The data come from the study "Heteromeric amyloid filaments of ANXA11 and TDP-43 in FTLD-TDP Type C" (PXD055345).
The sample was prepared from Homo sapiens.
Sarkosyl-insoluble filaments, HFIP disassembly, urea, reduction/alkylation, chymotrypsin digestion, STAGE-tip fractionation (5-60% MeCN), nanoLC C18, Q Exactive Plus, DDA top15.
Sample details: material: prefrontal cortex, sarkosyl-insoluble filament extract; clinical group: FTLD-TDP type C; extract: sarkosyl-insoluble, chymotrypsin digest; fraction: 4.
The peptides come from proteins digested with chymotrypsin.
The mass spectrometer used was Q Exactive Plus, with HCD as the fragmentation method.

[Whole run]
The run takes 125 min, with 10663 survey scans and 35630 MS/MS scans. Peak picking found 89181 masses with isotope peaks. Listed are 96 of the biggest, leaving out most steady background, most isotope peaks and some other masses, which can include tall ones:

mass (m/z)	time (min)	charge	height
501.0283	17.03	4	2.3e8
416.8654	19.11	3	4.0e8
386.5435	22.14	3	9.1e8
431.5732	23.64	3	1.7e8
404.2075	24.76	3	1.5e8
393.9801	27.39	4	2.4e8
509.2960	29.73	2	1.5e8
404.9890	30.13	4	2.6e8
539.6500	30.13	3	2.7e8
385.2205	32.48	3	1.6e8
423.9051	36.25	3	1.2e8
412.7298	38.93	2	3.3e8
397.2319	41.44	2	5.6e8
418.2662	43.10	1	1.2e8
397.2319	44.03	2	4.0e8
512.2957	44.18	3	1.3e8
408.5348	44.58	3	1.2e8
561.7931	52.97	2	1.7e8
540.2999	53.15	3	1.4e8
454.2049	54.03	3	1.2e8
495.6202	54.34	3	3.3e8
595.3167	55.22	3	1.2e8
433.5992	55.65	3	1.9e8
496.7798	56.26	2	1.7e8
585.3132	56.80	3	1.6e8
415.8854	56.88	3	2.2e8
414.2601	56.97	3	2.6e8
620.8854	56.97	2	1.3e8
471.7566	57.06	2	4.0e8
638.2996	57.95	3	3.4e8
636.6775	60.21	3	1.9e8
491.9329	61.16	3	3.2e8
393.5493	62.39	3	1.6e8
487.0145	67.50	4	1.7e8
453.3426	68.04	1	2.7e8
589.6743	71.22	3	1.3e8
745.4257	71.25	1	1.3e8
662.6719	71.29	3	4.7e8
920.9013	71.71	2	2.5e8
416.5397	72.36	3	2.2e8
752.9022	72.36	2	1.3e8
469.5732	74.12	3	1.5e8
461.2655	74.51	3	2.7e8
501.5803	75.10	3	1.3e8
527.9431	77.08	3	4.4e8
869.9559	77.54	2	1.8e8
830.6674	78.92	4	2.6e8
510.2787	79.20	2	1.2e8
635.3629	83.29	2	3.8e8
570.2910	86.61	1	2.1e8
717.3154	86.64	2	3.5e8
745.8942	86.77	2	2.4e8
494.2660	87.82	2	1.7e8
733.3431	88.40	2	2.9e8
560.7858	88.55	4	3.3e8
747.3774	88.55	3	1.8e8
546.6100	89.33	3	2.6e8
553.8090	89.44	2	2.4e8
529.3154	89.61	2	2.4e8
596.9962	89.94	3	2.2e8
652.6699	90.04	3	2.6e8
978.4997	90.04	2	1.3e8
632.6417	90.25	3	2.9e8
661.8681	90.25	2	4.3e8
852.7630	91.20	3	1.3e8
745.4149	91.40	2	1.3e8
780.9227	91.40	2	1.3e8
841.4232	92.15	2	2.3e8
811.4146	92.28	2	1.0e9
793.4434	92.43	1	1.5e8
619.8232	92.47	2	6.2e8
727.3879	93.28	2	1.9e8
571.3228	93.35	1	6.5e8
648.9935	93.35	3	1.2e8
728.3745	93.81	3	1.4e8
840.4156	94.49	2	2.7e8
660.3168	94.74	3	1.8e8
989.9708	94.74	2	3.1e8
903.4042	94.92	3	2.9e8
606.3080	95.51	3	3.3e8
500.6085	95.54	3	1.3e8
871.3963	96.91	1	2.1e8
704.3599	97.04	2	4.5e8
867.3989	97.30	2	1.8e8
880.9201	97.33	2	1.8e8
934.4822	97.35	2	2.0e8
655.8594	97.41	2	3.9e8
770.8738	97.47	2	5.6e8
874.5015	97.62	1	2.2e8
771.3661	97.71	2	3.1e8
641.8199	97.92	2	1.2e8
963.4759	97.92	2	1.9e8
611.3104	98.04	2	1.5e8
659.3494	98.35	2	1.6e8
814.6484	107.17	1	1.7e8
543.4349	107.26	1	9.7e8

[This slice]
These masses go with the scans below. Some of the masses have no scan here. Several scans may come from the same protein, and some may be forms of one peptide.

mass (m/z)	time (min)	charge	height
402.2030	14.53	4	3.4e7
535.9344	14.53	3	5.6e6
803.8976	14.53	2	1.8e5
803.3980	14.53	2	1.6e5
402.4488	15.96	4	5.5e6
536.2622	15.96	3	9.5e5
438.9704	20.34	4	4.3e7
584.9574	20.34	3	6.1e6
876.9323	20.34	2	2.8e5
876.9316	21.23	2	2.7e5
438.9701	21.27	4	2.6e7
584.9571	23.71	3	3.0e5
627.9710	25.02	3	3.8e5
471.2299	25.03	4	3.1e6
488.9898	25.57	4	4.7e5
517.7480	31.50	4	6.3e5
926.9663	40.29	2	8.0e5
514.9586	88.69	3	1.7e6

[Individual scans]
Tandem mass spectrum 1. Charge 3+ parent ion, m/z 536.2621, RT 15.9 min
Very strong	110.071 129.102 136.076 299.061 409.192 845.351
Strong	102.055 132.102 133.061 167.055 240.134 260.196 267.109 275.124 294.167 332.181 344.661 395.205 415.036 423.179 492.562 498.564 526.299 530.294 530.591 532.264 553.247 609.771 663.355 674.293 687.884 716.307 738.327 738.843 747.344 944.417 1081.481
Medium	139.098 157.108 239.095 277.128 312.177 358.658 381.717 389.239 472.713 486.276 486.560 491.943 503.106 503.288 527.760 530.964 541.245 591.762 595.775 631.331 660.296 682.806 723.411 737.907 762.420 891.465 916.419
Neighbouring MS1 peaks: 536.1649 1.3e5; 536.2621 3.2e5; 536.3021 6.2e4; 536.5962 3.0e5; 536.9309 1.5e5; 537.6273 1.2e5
Marked peaks:
* 132.102 = y1 +L
* 260.196 = y2 +K
* 389.239 = y3 +Q(deam)
* 526.299 = y4 +H
* 663.355 = y5 +H
* 332.181 = y5^2
* 762.420 = y6 +V
* 381.717 = y6^2
* 891.465 = y7 +E
* 294.167 = b2 +RH
* 409.192 = b3 +D
* 553.247 = b5 +SG
* 277.128 = b5^2
* 716.307 = b6 +Y
* 358.658 = b6^2
* 845.351 = b7 +E
* 423.179 = b7^2
* 944.417 = b8 +V
* 472.713 = b8^2
* 1081.481 = b9 +H
* 541.245 = b9^2
* 609.771 = b10^2 +H
* 674.293 = b11^2 +Q(deam)
* 916.419 = a8
* 530.591 = p-NH3^3
* 267.109 = internal-HQ(deam)
* 275.124 = internal-HH
* 395.205 = internal-HQ(deam)K
* 532.264 = internal-HHQ(deam)K
* 102.055 = Imm-E
* 110.071 = Imm-H
* 136.076 = Imm-Y
Leading candidate: RHDSGYEVHHQ(deam)KL
Match probability: 99%
Source protein: Amyloid-beta precursor protein (APP, P05067)

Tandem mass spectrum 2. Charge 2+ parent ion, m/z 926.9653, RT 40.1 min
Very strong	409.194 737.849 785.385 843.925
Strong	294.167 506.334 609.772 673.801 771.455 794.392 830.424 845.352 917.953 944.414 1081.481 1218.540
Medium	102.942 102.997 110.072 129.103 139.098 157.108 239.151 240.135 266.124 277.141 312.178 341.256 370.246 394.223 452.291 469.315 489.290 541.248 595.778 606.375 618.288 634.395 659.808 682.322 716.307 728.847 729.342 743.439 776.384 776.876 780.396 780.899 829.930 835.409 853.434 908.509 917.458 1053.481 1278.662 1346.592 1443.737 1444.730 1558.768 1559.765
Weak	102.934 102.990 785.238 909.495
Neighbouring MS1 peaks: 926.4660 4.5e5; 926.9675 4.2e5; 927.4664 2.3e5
Marked peaks:
* 506.334 = y4
* 634.395 = y5 +Q
* 771.455 = y6 +H
* 908.509 = y7 +H
* 1443.737 = y12
* 1558.768 = y13 +D
* 294.167 = b2 +RH
* 409.194 = b3 +D
* 716.307 = b6 +SGY
* 845.352 = b7 +E
* 944.414 = b8 +V
* 1081.481 = b9 +H
* 541.248 = b9^2
* 1218.540 = b10 +H
* 609.772 = b10^2
* 1346.592 = b11 +Q
* 673.801 = b11^2
* 737.849 = b12^2 +K
* 794.392 = b13^2 +L
* 843.925 = b14^2 +V
* 277.141 = b2-NH3
* 728.847 = b12-H2O^2
* 729.342 = b12-NH3^2
* 785.385 = b13-H2O^2
* 835.409 = b14-NH3^2
* 1053.481 = a9
* 917.458 = p-H2O^2
* 917.953 = p-NH3^2
* 266.124 = internal-HQ
* 341.256 = internal-KLV
* 370.246 = internal-QKL
* 394.223 = internal-HQK
* 469.315 = internal-QKLV
* 110.072 = Imm-H
* 1444.730 = y12+i
* 1559.765 = y13+i
Leading candidate: RHDSGYEVHHQKLVF selected as M+1
Match probability: 99%
Source protein: Amyloid-beta precursor protein (APP, P05067)

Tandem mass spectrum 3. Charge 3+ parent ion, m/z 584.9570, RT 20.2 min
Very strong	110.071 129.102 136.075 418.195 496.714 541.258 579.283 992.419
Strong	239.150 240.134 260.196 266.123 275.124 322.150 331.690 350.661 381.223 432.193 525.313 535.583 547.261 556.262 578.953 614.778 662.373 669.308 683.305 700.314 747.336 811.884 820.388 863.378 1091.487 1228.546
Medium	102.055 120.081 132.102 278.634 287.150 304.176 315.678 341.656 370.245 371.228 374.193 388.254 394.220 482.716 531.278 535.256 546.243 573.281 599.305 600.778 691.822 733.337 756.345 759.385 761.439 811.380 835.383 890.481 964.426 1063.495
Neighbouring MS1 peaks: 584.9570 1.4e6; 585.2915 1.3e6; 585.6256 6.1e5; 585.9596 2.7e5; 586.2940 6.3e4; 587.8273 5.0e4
Against scan 1, this peptide measures about 146.08 Da heavier. Shared peaks include scan 1's y1 and y2. Moved by the same mass, divided by the ion's charge: scan 1's b11^2 to 747.336 (b12^2 here).
Marked peaks:
* 132.102 = y1 +L
* 260.196 = y2 +K
* 388.254 = y3 +Q
* 525.313 = y4 +H
* 662.373 = y5 +H
* 331.690 = y5^2
* 761.439 = y6 +V
* 381.223 = y6^2
* 890.481 = y7 +E
* 599.305 = y10^2 +SGY
* 304.176 = b2 +FR
* 556.262 = b4 +HD
* 278.634 = b4^2
* 322.150 = b5^2 +S
* 700.314 = b6 +G
* 350.661 = b6^2
* 863.378 = b7 +Y
* 432.193 = b7^2
* 992.419 = b8 +E
* 496.714 = b8^2
* 1091.487 = b9 +V
* 546.243 = b9^2
* 1228.546 = b10 +H
* 614.778 = b10^2
* 683.305 = b11^2 +H
* 747.336 = b12^2 +Q
* 811.380 = b13^2 +K
* 370.245 = y3-H2O
* 371.228 = y3-NH3
* 287.150 = b2-NH3
* 341.656 = b6-H2O^2
* 835.383 = a7
* 964.426 = a8
* 1063.495 = a9
* 578.953 = p-H2O^3
* 579.283 = p-NH3^3
* 266.123 = internal-HQ
* 275.124 = internal-HH
* 374.193 = internal-VHH
* 394.220 = internal-HQK
* 531.278 = internal-HHQK
* 102.055 = Imm-E
* 110.071 = Imm-H
* 120.081 = Imm-F
* 136.075 = Imm-Y
* 811.884 = b13^2+i
Leading candidate: FRHDSGYEVHHQKL
Match probability: 99%
Source protein: Amyloid-beta precursor protein (APP, P05067)

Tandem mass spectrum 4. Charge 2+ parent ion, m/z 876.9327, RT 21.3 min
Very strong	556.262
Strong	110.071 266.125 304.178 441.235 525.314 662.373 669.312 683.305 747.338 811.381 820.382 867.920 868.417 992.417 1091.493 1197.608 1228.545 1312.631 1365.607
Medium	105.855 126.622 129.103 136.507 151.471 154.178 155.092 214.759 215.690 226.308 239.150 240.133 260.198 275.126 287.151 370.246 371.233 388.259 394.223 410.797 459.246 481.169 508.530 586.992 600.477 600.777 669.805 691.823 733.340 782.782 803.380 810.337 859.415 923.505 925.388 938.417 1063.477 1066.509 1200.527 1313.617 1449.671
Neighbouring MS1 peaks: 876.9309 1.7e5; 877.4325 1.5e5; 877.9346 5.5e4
The same neutral mass as scan 3, at another charge. Shared peaks include scan 3's b10, b11^2, b12^2, b13^2, y2, y3, y4 and y5.
Marked peaks:
* 260.198 = y2 +KL
* 388.259 = y3 +Q
* 525.314 = y4 +H
* 662.373 = y5 +H
* 1197.608 = y10
* 1312.631 = y11 +D
* 1449.671 = y12 +H
* 304.178 = b2 +FR
* 441.235 = b3 +H
* 556.262 = b4 +D
* 992.417 = b8
* 1091.493 = b9 +V
* 1228.545 = b10 +H
* 1365.607 = b11 +H
* 683.305 = b11^2
* 747.338 = b12^2 +Q
* 811.381 = b13^2 +K
* 370.246 = y3-H2O
* 371.233 = y3-NH3
* 287.151 = b2-NH3
* 867.920 = p-H2O^2
* 868.417 = p-NH3^2
* 266.125 = internal-HQ
* 275.126 = internal-HH
* 394.223 = internal-HQK
* 110.071 = Imm-H
Leading candidate: FRHDSGYEVHHQKL
Match probability: 99%
Source protein: Amyloid-beta precursor protein (APP, P05067)

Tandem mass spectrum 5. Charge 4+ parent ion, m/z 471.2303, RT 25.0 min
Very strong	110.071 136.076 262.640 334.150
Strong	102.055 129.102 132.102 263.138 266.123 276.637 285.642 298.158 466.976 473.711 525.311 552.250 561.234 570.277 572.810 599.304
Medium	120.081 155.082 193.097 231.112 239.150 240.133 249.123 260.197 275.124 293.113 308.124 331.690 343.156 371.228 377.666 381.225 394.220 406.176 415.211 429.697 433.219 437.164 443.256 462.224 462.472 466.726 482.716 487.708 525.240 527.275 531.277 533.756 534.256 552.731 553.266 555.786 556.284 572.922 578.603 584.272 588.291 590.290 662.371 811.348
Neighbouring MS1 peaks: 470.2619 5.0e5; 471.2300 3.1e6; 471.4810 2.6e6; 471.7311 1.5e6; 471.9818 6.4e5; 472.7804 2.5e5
Compared with scan 4, the neutral mass is about 129.04 Da heavier. The peaks in common include that scan's y2, y4 and y5. Shifted by that mass: that scan's b2 to 433.219 (b3 here), b3 to 570.277 (b4 here).
Marked peaks:
* 132.102 = y1 +L
* 260.197 = y2 +K
* 525.311 = y4 +HQ
* 662.371 = y5 +H
* 331.690 = y5^2
* 381.225 = y6^2 +V
* 527.275 = y8^2 +YE
* 555.786 = y9^2 +G
* 599.304 = y10^2 +S
* 433.219 = b3 +EFR
* 570.277 = b4 +H
* 285.642 = b4^2
* 343.156 = b5^2 +D
* 561.234 = b9^2
* 584.272 = b14^3
* 371.228 = y3-NH3
* 415.211 = b3-H2O
* 276.637 = b4-H2O^2
* 334.150 = b5-H2O^2
* 377.666 = b6-H2O^2
* 811.348 = b7-H2O
* 406.176 = b7-H2O^2
* 487.708 = b8-H2O^2
* 102.055 = a1
* 249.123 = a2
* 466.726 = p-H2O^4
* 466.976 = p-NH3^4
* 266.123 = internal-HQ
* 275.124 = internal-HH
* 293.113 = internal-YE
* 308.124 = internal-SGY
* 394.220 = internal-HQK
* 437.164 = internal-SGYE
* 531.277 = internal-HHQK
* 110.071 = Imm-H
* 120.081 = Imm-F
* 136.076 = Imm-Y
* 556.284 = y9^2+i
Leading candidate: EFRHDSGYEVHHQKL
Match probability: 99%
Source protein: Amyloid-beta precursor protein (APP, P05067)

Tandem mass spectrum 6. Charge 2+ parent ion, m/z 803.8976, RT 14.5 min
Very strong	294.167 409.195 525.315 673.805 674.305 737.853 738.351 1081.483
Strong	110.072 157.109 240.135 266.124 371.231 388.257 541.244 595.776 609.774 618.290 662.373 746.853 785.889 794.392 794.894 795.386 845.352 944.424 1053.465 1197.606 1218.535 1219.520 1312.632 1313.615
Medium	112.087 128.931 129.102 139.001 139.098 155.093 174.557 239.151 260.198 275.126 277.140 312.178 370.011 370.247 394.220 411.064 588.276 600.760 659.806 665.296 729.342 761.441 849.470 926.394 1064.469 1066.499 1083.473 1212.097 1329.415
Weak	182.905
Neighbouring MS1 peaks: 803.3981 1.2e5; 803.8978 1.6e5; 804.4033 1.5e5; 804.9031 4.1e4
Marked peaks:
* 260.198 = y2 +KL
* 388.257 = y3 +Q
* 525.315 = y4 +H
* 662.373 = y5 +H
* 761.441 = y6 +V
* 1197.606 = y10
* 1312.632 = y11 +D
* 294.167 = b2 +RH
* 409.195 = b3 +D
* 845.352 = b7
* 944.424 = b8 +V
* 1081.483 = b9 +H
* 541.244 = b9^2
* 1218.535 = b10 +H
* 609.774 = b10^2
* 673.805 = b11^2 +Q
* 737.853 = b12^2 +K
* 370.247 = y3-H2O
* 371.231 = y3-NH3
* 277.140 = b2-NH3
* 1064.469 = b9-NH3
* 665.296 = b11-NH3^2
* 729.342 = b12-NH3^2
* 794.392 = p-H2O^2
* 794.894 = p-NH3^2
* 266.124 = internal-HQ
* 275.126 = internal-HH
* 394.220 = internal-HQK
* 110.072 = Imm-H
* 112.087 = Imm-R-NH3
* 674.305 = b11^2+i
* 738.351 = b12^2+i
Leading candidate: RHDSGYEVHHQKL selected as M+1
Match probability: 99%
Source protein: Amyloid-beta precursor protein (APP, P05067)

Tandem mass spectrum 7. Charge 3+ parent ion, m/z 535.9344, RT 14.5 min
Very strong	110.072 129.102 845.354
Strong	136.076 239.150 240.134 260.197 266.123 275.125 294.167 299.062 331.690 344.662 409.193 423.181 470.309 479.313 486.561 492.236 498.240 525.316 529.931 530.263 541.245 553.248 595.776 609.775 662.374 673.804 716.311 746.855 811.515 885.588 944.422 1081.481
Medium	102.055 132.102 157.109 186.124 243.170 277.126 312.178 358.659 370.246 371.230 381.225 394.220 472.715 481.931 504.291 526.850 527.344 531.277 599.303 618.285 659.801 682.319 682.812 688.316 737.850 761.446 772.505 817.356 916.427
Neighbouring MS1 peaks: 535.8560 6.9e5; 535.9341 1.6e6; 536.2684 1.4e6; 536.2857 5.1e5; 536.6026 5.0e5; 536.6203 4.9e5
Compared with scan 1, the neutral mass is about 0.98 Da lighter. The peaks in common include that scan's b7^2, b8, b8^2, b9, b9^2, b10^2, y1 and y2. Moved by the same mass, divided by the ion's charge: scan 1's b11^2 to 673.804, y4 to 525.316, y5 to 662.374, y5^2 to 331.690, y6 to 761.446.
Marked peaks:
* 132.102 = y1 +L
* 260.197 = y2 +K
* 525.316 = y4 +HQ
* 662.374 = y5 +H
* 331.690 = y5^2
* 761.446 = y6 +V
* 381.225 = y6^2
* 599.303 = y10^2
* 294.167 = b2 +RH
* 409.193 = b3 +D
* 553.248 = b5 +SG
* 277.126 = b5^2
* 716.311 = b6 +Y
* 358.659 = b6^2
* 845.354 = b7 +E
* 423.181 = b7^2
* 944.422 = b8 +V
* 472.715 = b8^2
* 1081.481 = b9 +H
* 541.245 = b9^2
* 609.775 = b10^2 +H
* 673.804 = b11^2 +Q
* 737.850 = b12^2 +K
* 243.170 = y2-NH3
* 370.246 = y3-H2O
* 371.230 = y3-NH3
* 688.316 = a6
* 817.356 = a7
* 916.427 = a8
* 529.931 = p-H2O^3
* 530.263 = p-NH3^3
* 266.123 = internal-HQ
* 275.125 = internal-HH
* 394.220 = internal-HQK
* 531.277 = internal-HHQK
* 102.055 = Imm-E
* 110.072 = Imm-H
* 136.076 = Imm-Y
Leading candidate: RHDSGYEVHHQKL
Match probability: 99%
Source protein: Amyloid-beta precursor protein (APP, P05067)

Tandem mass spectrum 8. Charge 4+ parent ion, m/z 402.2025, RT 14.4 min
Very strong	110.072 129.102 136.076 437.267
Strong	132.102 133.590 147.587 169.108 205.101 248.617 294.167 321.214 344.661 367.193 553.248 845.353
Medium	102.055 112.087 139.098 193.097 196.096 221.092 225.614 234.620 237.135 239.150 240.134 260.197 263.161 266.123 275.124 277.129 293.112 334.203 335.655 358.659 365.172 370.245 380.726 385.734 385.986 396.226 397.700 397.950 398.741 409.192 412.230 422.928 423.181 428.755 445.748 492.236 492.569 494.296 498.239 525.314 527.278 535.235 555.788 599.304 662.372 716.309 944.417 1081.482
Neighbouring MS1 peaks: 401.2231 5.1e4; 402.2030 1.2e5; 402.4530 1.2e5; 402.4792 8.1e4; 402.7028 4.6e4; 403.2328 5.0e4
Same neutral mass as scan 7, at another charge and at about the same time. Recurring here: scan 7's b7^2, b8, b9, y1, y2, y4, y5 and y10^2.
Marked peaks:
* 132.102 = y1 +L
* 260.197 = y2 +K
* 525.314 = y4 +HQ
* 263.161 = y4^2
* 662.372 = y5 +H
* 445.748 = y7^2 +EV
* 527.278 = y8^2 +Y
* 555.788 = y9^2 +G
* 599.304 = y10^2 +S
* 294.167 = b2 +RH
* 147.587 = b2^2
* 409.192 = b3 +D
* 205.101 = b3^2
* 248.617 = b4^2 +S
* 553.248 = b5 +G
* 277.129 = b5^2
* 716.309 = b6 +Y
* 358.659 = b6^2
* 845.353 = b7 +E
* 423.181 = b7^2
* 944.417 = b8 +V
* 1081.482 = b9 +H
* 492.236 = b12^3 +HQK
* 370.245 = y3-H2O
* 196.096 = b3-H2O^2
* 535.235 = b5-H2O
* 397.700 = p-H2O^4
* 397.950 = p-NH3^4
* 193.097 = internal-GY-CO
* 221.092 = internal-GY
* 237.135 = internal-VH
* 266.123 = internal-HQ
* 275.124 = internal-HH
* 293.112 = internal-YE
* 102.055 = Imm-E
* 110.072 = Imm-H
* 112.087 = Imm-R-NH3
* 136.076 = Imm-Y
* 492.569 = b12^3+i
Leading candidate: RHDSGYEVHHQKL
Match probability: 99%
Source protein: Amyloid-beta precursor protein (APP, P05067)

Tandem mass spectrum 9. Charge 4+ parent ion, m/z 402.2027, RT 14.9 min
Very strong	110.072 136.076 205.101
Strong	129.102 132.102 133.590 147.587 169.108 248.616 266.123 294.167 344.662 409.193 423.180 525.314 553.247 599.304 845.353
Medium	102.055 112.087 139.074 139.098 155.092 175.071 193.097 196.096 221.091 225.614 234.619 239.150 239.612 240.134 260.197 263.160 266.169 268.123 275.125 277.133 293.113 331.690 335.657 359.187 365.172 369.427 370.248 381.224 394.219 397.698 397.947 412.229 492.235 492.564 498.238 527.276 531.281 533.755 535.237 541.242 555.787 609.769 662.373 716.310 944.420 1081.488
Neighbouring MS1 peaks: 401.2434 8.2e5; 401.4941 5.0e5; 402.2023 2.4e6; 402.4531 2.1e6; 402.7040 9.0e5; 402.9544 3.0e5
The same neutral mass as scan 7, in a different charge state and at about the same time. Shared peaks include scan 7's b10^2, y1, y2, y4, y5, y5^2, y6^2 and y10^2.
Marked peaks:
* 132.102 = y1 +L
* 260.197 = y2 +K
* 525.314 = y4 +HQ
* 263.160 = y4^2
* 662.373 = y5 +H
* 331.690 = y5^2
* 381.224 = y6^2 +V
* 527.276 = y8^2 +YE
* 555.787 = y9^2 +G
* 599.304 = y10^2 +S
* 294.167 = b2 +RH
* 147.587 = b2^2
* 409.193 = b3 +D
* 205.101 = b3^2
* 248.616 = b4^2 +S
* 553.247 = b5 +G
* 716.310 = b6 +Y
* 845.353 = b7 +E
* 423.180 = b7^2
* 944.420 = b8 +V
* 1081.488 = b9 +H
* 541.242 = b9^2
* 609.769 = b10^2 +H
* 492.235 = b12^3 +QK
* 370.248 = y3-H2O
* 139.074 = b2-NH3^2
* 196.096 = b3-H2O^2
* 239.612 = b4-H2O^2
* 535.237 = b5-H2O
* 268.123 = b5-H2O^2
* 266.169 = a2
* 397.698 = p-H2O^4
* 397.947 = p-NH3^4
* 193.097 = internal-GY-CO
* 221.091 = internal-GY
* 266.123 = internal-HQ
* 275.125 = internal-HH
* 293.113 = internal-YE
* 394.219 = internal-HQK
* 531.281 = internal-HHQK
* 102.055 = Imm-E
* 110.072 = Imm-H
* 112.087 = Imm-R-NH3
* 136.076 = Imm-Y
Leading candidate: RHDSGYEVHHQKL
Match probability: 99%
Source protein: Amyloid-beta precursor protein (APP, P05067)

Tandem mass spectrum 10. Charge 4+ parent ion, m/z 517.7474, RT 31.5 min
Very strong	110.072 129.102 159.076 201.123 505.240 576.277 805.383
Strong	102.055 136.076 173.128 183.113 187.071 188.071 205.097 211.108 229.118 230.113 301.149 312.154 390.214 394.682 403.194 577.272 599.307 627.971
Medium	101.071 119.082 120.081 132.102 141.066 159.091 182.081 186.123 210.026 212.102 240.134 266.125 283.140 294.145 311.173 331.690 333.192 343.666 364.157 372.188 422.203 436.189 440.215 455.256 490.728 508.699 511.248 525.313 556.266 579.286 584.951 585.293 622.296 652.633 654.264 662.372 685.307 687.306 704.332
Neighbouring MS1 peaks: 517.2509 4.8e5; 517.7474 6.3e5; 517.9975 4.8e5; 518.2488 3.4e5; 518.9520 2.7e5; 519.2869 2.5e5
Relative to scan 5, this peptide measures about 186.07 Da heavier. Recurring here: scan 5's y1, y4, y5, y5^2 and y10^2. Shifted by that mass, divided by the ion's charge: that scan's b5^2 to 436.189 (b7^2 here), b9^2 to 654.264 (b11^2 here).
Marked peaks:
* 132.102 = y1 +L
* 525.313 = y4 +HQK
* 662.372 = y5 +H
* 331.690 = y5^2
* 599.307 = y10^2
* 584.951 = y14^3
* 627.971 = y15^3 +E
* 187.071 = b2 +DA
* 436.189 = b7^2
* 654.264 = b11^2
* 159.076 = a2
* 556.266 = internal-FRHD
* 101.071 = Imm-Q
* 102.055 = Imm-E
* 110.072 = Imm-H
* 120.081 = Imm-F
* 136.076 = Imm-Y
Leading candidate: DAEFRHDSGYEVHHQKL
Match probability: 90%
Source protein: Amyloid-beta precursor protein (APP, P05067)

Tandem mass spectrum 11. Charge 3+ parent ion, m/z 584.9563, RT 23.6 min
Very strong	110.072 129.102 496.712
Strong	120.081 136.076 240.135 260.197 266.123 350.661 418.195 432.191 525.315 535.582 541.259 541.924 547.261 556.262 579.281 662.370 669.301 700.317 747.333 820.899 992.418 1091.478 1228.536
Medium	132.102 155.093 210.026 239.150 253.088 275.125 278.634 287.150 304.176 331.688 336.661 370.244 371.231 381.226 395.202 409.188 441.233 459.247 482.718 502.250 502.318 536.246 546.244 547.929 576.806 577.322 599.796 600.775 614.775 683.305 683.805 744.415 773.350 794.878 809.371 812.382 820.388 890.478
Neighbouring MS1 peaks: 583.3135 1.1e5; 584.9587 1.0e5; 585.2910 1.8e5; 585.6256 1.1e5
Same precursor as scan 3, but 3 min later. The peaks in common include that scan's b12^2, y1, y2, y4, y5, y5^2, y6^2 and y7.
Marked peaks:
* 132.102 = y1 +L
* 260.197 = y2 +K
* 525.315 = y4 +HQ
* 662.370 = y5 +H
* 331.688 = y5^2
* 381.226 = y6^2 +V
* 890.478 = y7 +E
* 304.176 = b2 +FR
* 441.233 = b3 +H
* 556.262 = b4 +D
* 278.634 = b4^2
* 700.317 = b6 +SG
* 350.661 = b6^2
* 432.191 = b7^2 +Y
* 992.418 = b8 +E
* 496.712 = b8^2
* 1091.478 = b9 +V
* 546.244 = b9^2
* 1228.536 = b10 +H
* 614.775 = b10^2
* 683.305 = b11^2 +H
* 747.333 = b12^2 +Q
* 370.244 = y3-H2O
* 371.231 = y3-NH3
* 744.415 = y6-NH3
* 794.878 = y13-NH3^2
* 287.150 = b2-NH3
* 579.281 = p-NH3^3
* 266.123 = internal-HQ
* 275.125 = internal-HH
* 502.250 = internal-VHHQ
* 110.072 = Imm-H
* 120.081 = Imm-F
* 136.076 = Imm-Y
* 683.805 = b11^2+i
Leading candidate: FRHDSGYEVHHQKL
Match probability: 99%
Source protein: Amyloid-beta precursor protein (APP, P05067)

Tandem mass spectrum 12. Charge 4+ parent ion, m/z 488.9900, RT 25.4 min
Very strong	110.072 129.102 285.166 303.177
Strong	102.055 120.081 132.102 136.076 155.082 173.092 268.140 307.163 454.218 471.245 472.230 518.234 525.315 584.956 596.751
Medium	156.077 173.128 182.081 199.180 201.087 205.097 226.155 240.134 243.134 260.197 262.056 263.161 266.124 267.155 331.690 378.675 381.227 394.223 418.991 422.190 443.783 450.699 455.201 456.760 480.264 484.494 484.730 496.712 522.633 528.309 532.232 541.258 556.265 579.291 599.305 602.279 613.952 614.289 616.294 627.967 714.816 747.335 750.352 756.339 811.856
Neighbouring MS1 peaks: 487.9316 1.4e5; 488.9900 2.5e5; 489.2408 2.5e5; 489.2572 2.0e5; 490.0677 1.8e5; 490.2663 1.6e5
Compared with scan 5, the neutral mass is about 71.04 Da heavier. Shared peaks include that scan's y1, y2, y4, y5^2, y6^2 and y10^2. Moved by the same mass, divided by the ion's charge: that scan's b5^2 to 378.675 (b6^2 here), b9^2 to 596.751 (b10^2 here).
Marked peaks:
* 132.102 = y1 +L
* 260.197 = y2 +K
* 525.315 = y4 +HQ
* 263.161 = y4^2
* 331.690 = y5^2 +H
* 381.227 = y6^2 +V
* 599.305 = y10^2
* 584.956 = y14^3
* 627.967 = y15^3 +E
* 201.087 = b2 +AE
* 756.339 = b6
* 378.675 = b6^2
* 422.190 = b7^2 +S
* 450.699 = b8^2 +G
* 532.232 = b9^2 +Y
* 596.751 = b10^2 +E
* 714.816 = b12^2 +VH
* 173.092 = a2
* 484.730 = p-NH3^4
* 556.265 = internal-FRHD
* 102.055 = Imm-E
* 110.072 = Imm-H
* 120.081 = Imm-F
* 136.076 = Imm-Y
Leading candidate: AEFRHDSGYEVHHQKL
Match probability: 99%
Source protein: Amyloid-beta precursor protein (APP, P05067)

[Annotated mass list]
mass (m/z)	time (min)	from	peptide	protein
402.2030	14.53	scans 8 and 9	RHDSGYEVHHQKL	APP
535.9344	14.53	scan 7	RHDSGYEVHHQKL	APP
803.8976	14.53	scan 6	RHDSGYEVHHQKL selected as M+1	APP
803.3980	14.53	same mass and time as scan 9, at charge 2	RHDSGYEVHHQKL	APP
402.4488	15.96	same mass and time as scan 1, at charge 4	RHDSGYEVHHQ(deam)KL	APP
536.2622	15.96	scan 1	RHDSGYEVHHQ(deam)KL	APP
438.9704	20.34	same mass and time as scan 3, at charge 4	FRHDSGYEVHHQKL	APP
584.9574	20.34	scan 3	FRHDSGYEVHHQKL	APP
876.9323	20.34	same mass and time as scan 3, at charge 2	FRHDSGYEVHHQKL	APP
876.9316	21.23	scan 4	FRHDSGYEVHHQKL	APP
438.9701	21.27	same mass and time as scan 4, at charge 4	FRHDSGYEVHHQKL	APP
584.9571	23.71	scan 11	FRHDSGYEVHHQKL	APP
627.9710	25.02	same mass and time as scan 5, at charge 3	EFRHDSGYEVHHQKL	APP
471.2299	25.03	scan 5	EFRHDSGYEVHHQKL	APP
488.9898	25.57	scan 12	AEFRHDSGYEVHHQKL	APP
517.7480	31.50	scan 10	DAEFRHDSGYEVHHQKL	APP
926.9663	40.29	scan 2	RHDSGYEVHHQKLVF selected as M+1	APP
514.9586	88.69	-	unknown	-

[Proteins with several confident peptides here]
- Scans 1, 2, 3, 4, 5, 6, 7, 8, 9, 10, 11 and 12: 6 peptides of Amyloid-beta precursor protein (APP, P05067). These scans cover residues 672-690 of its 770 residues.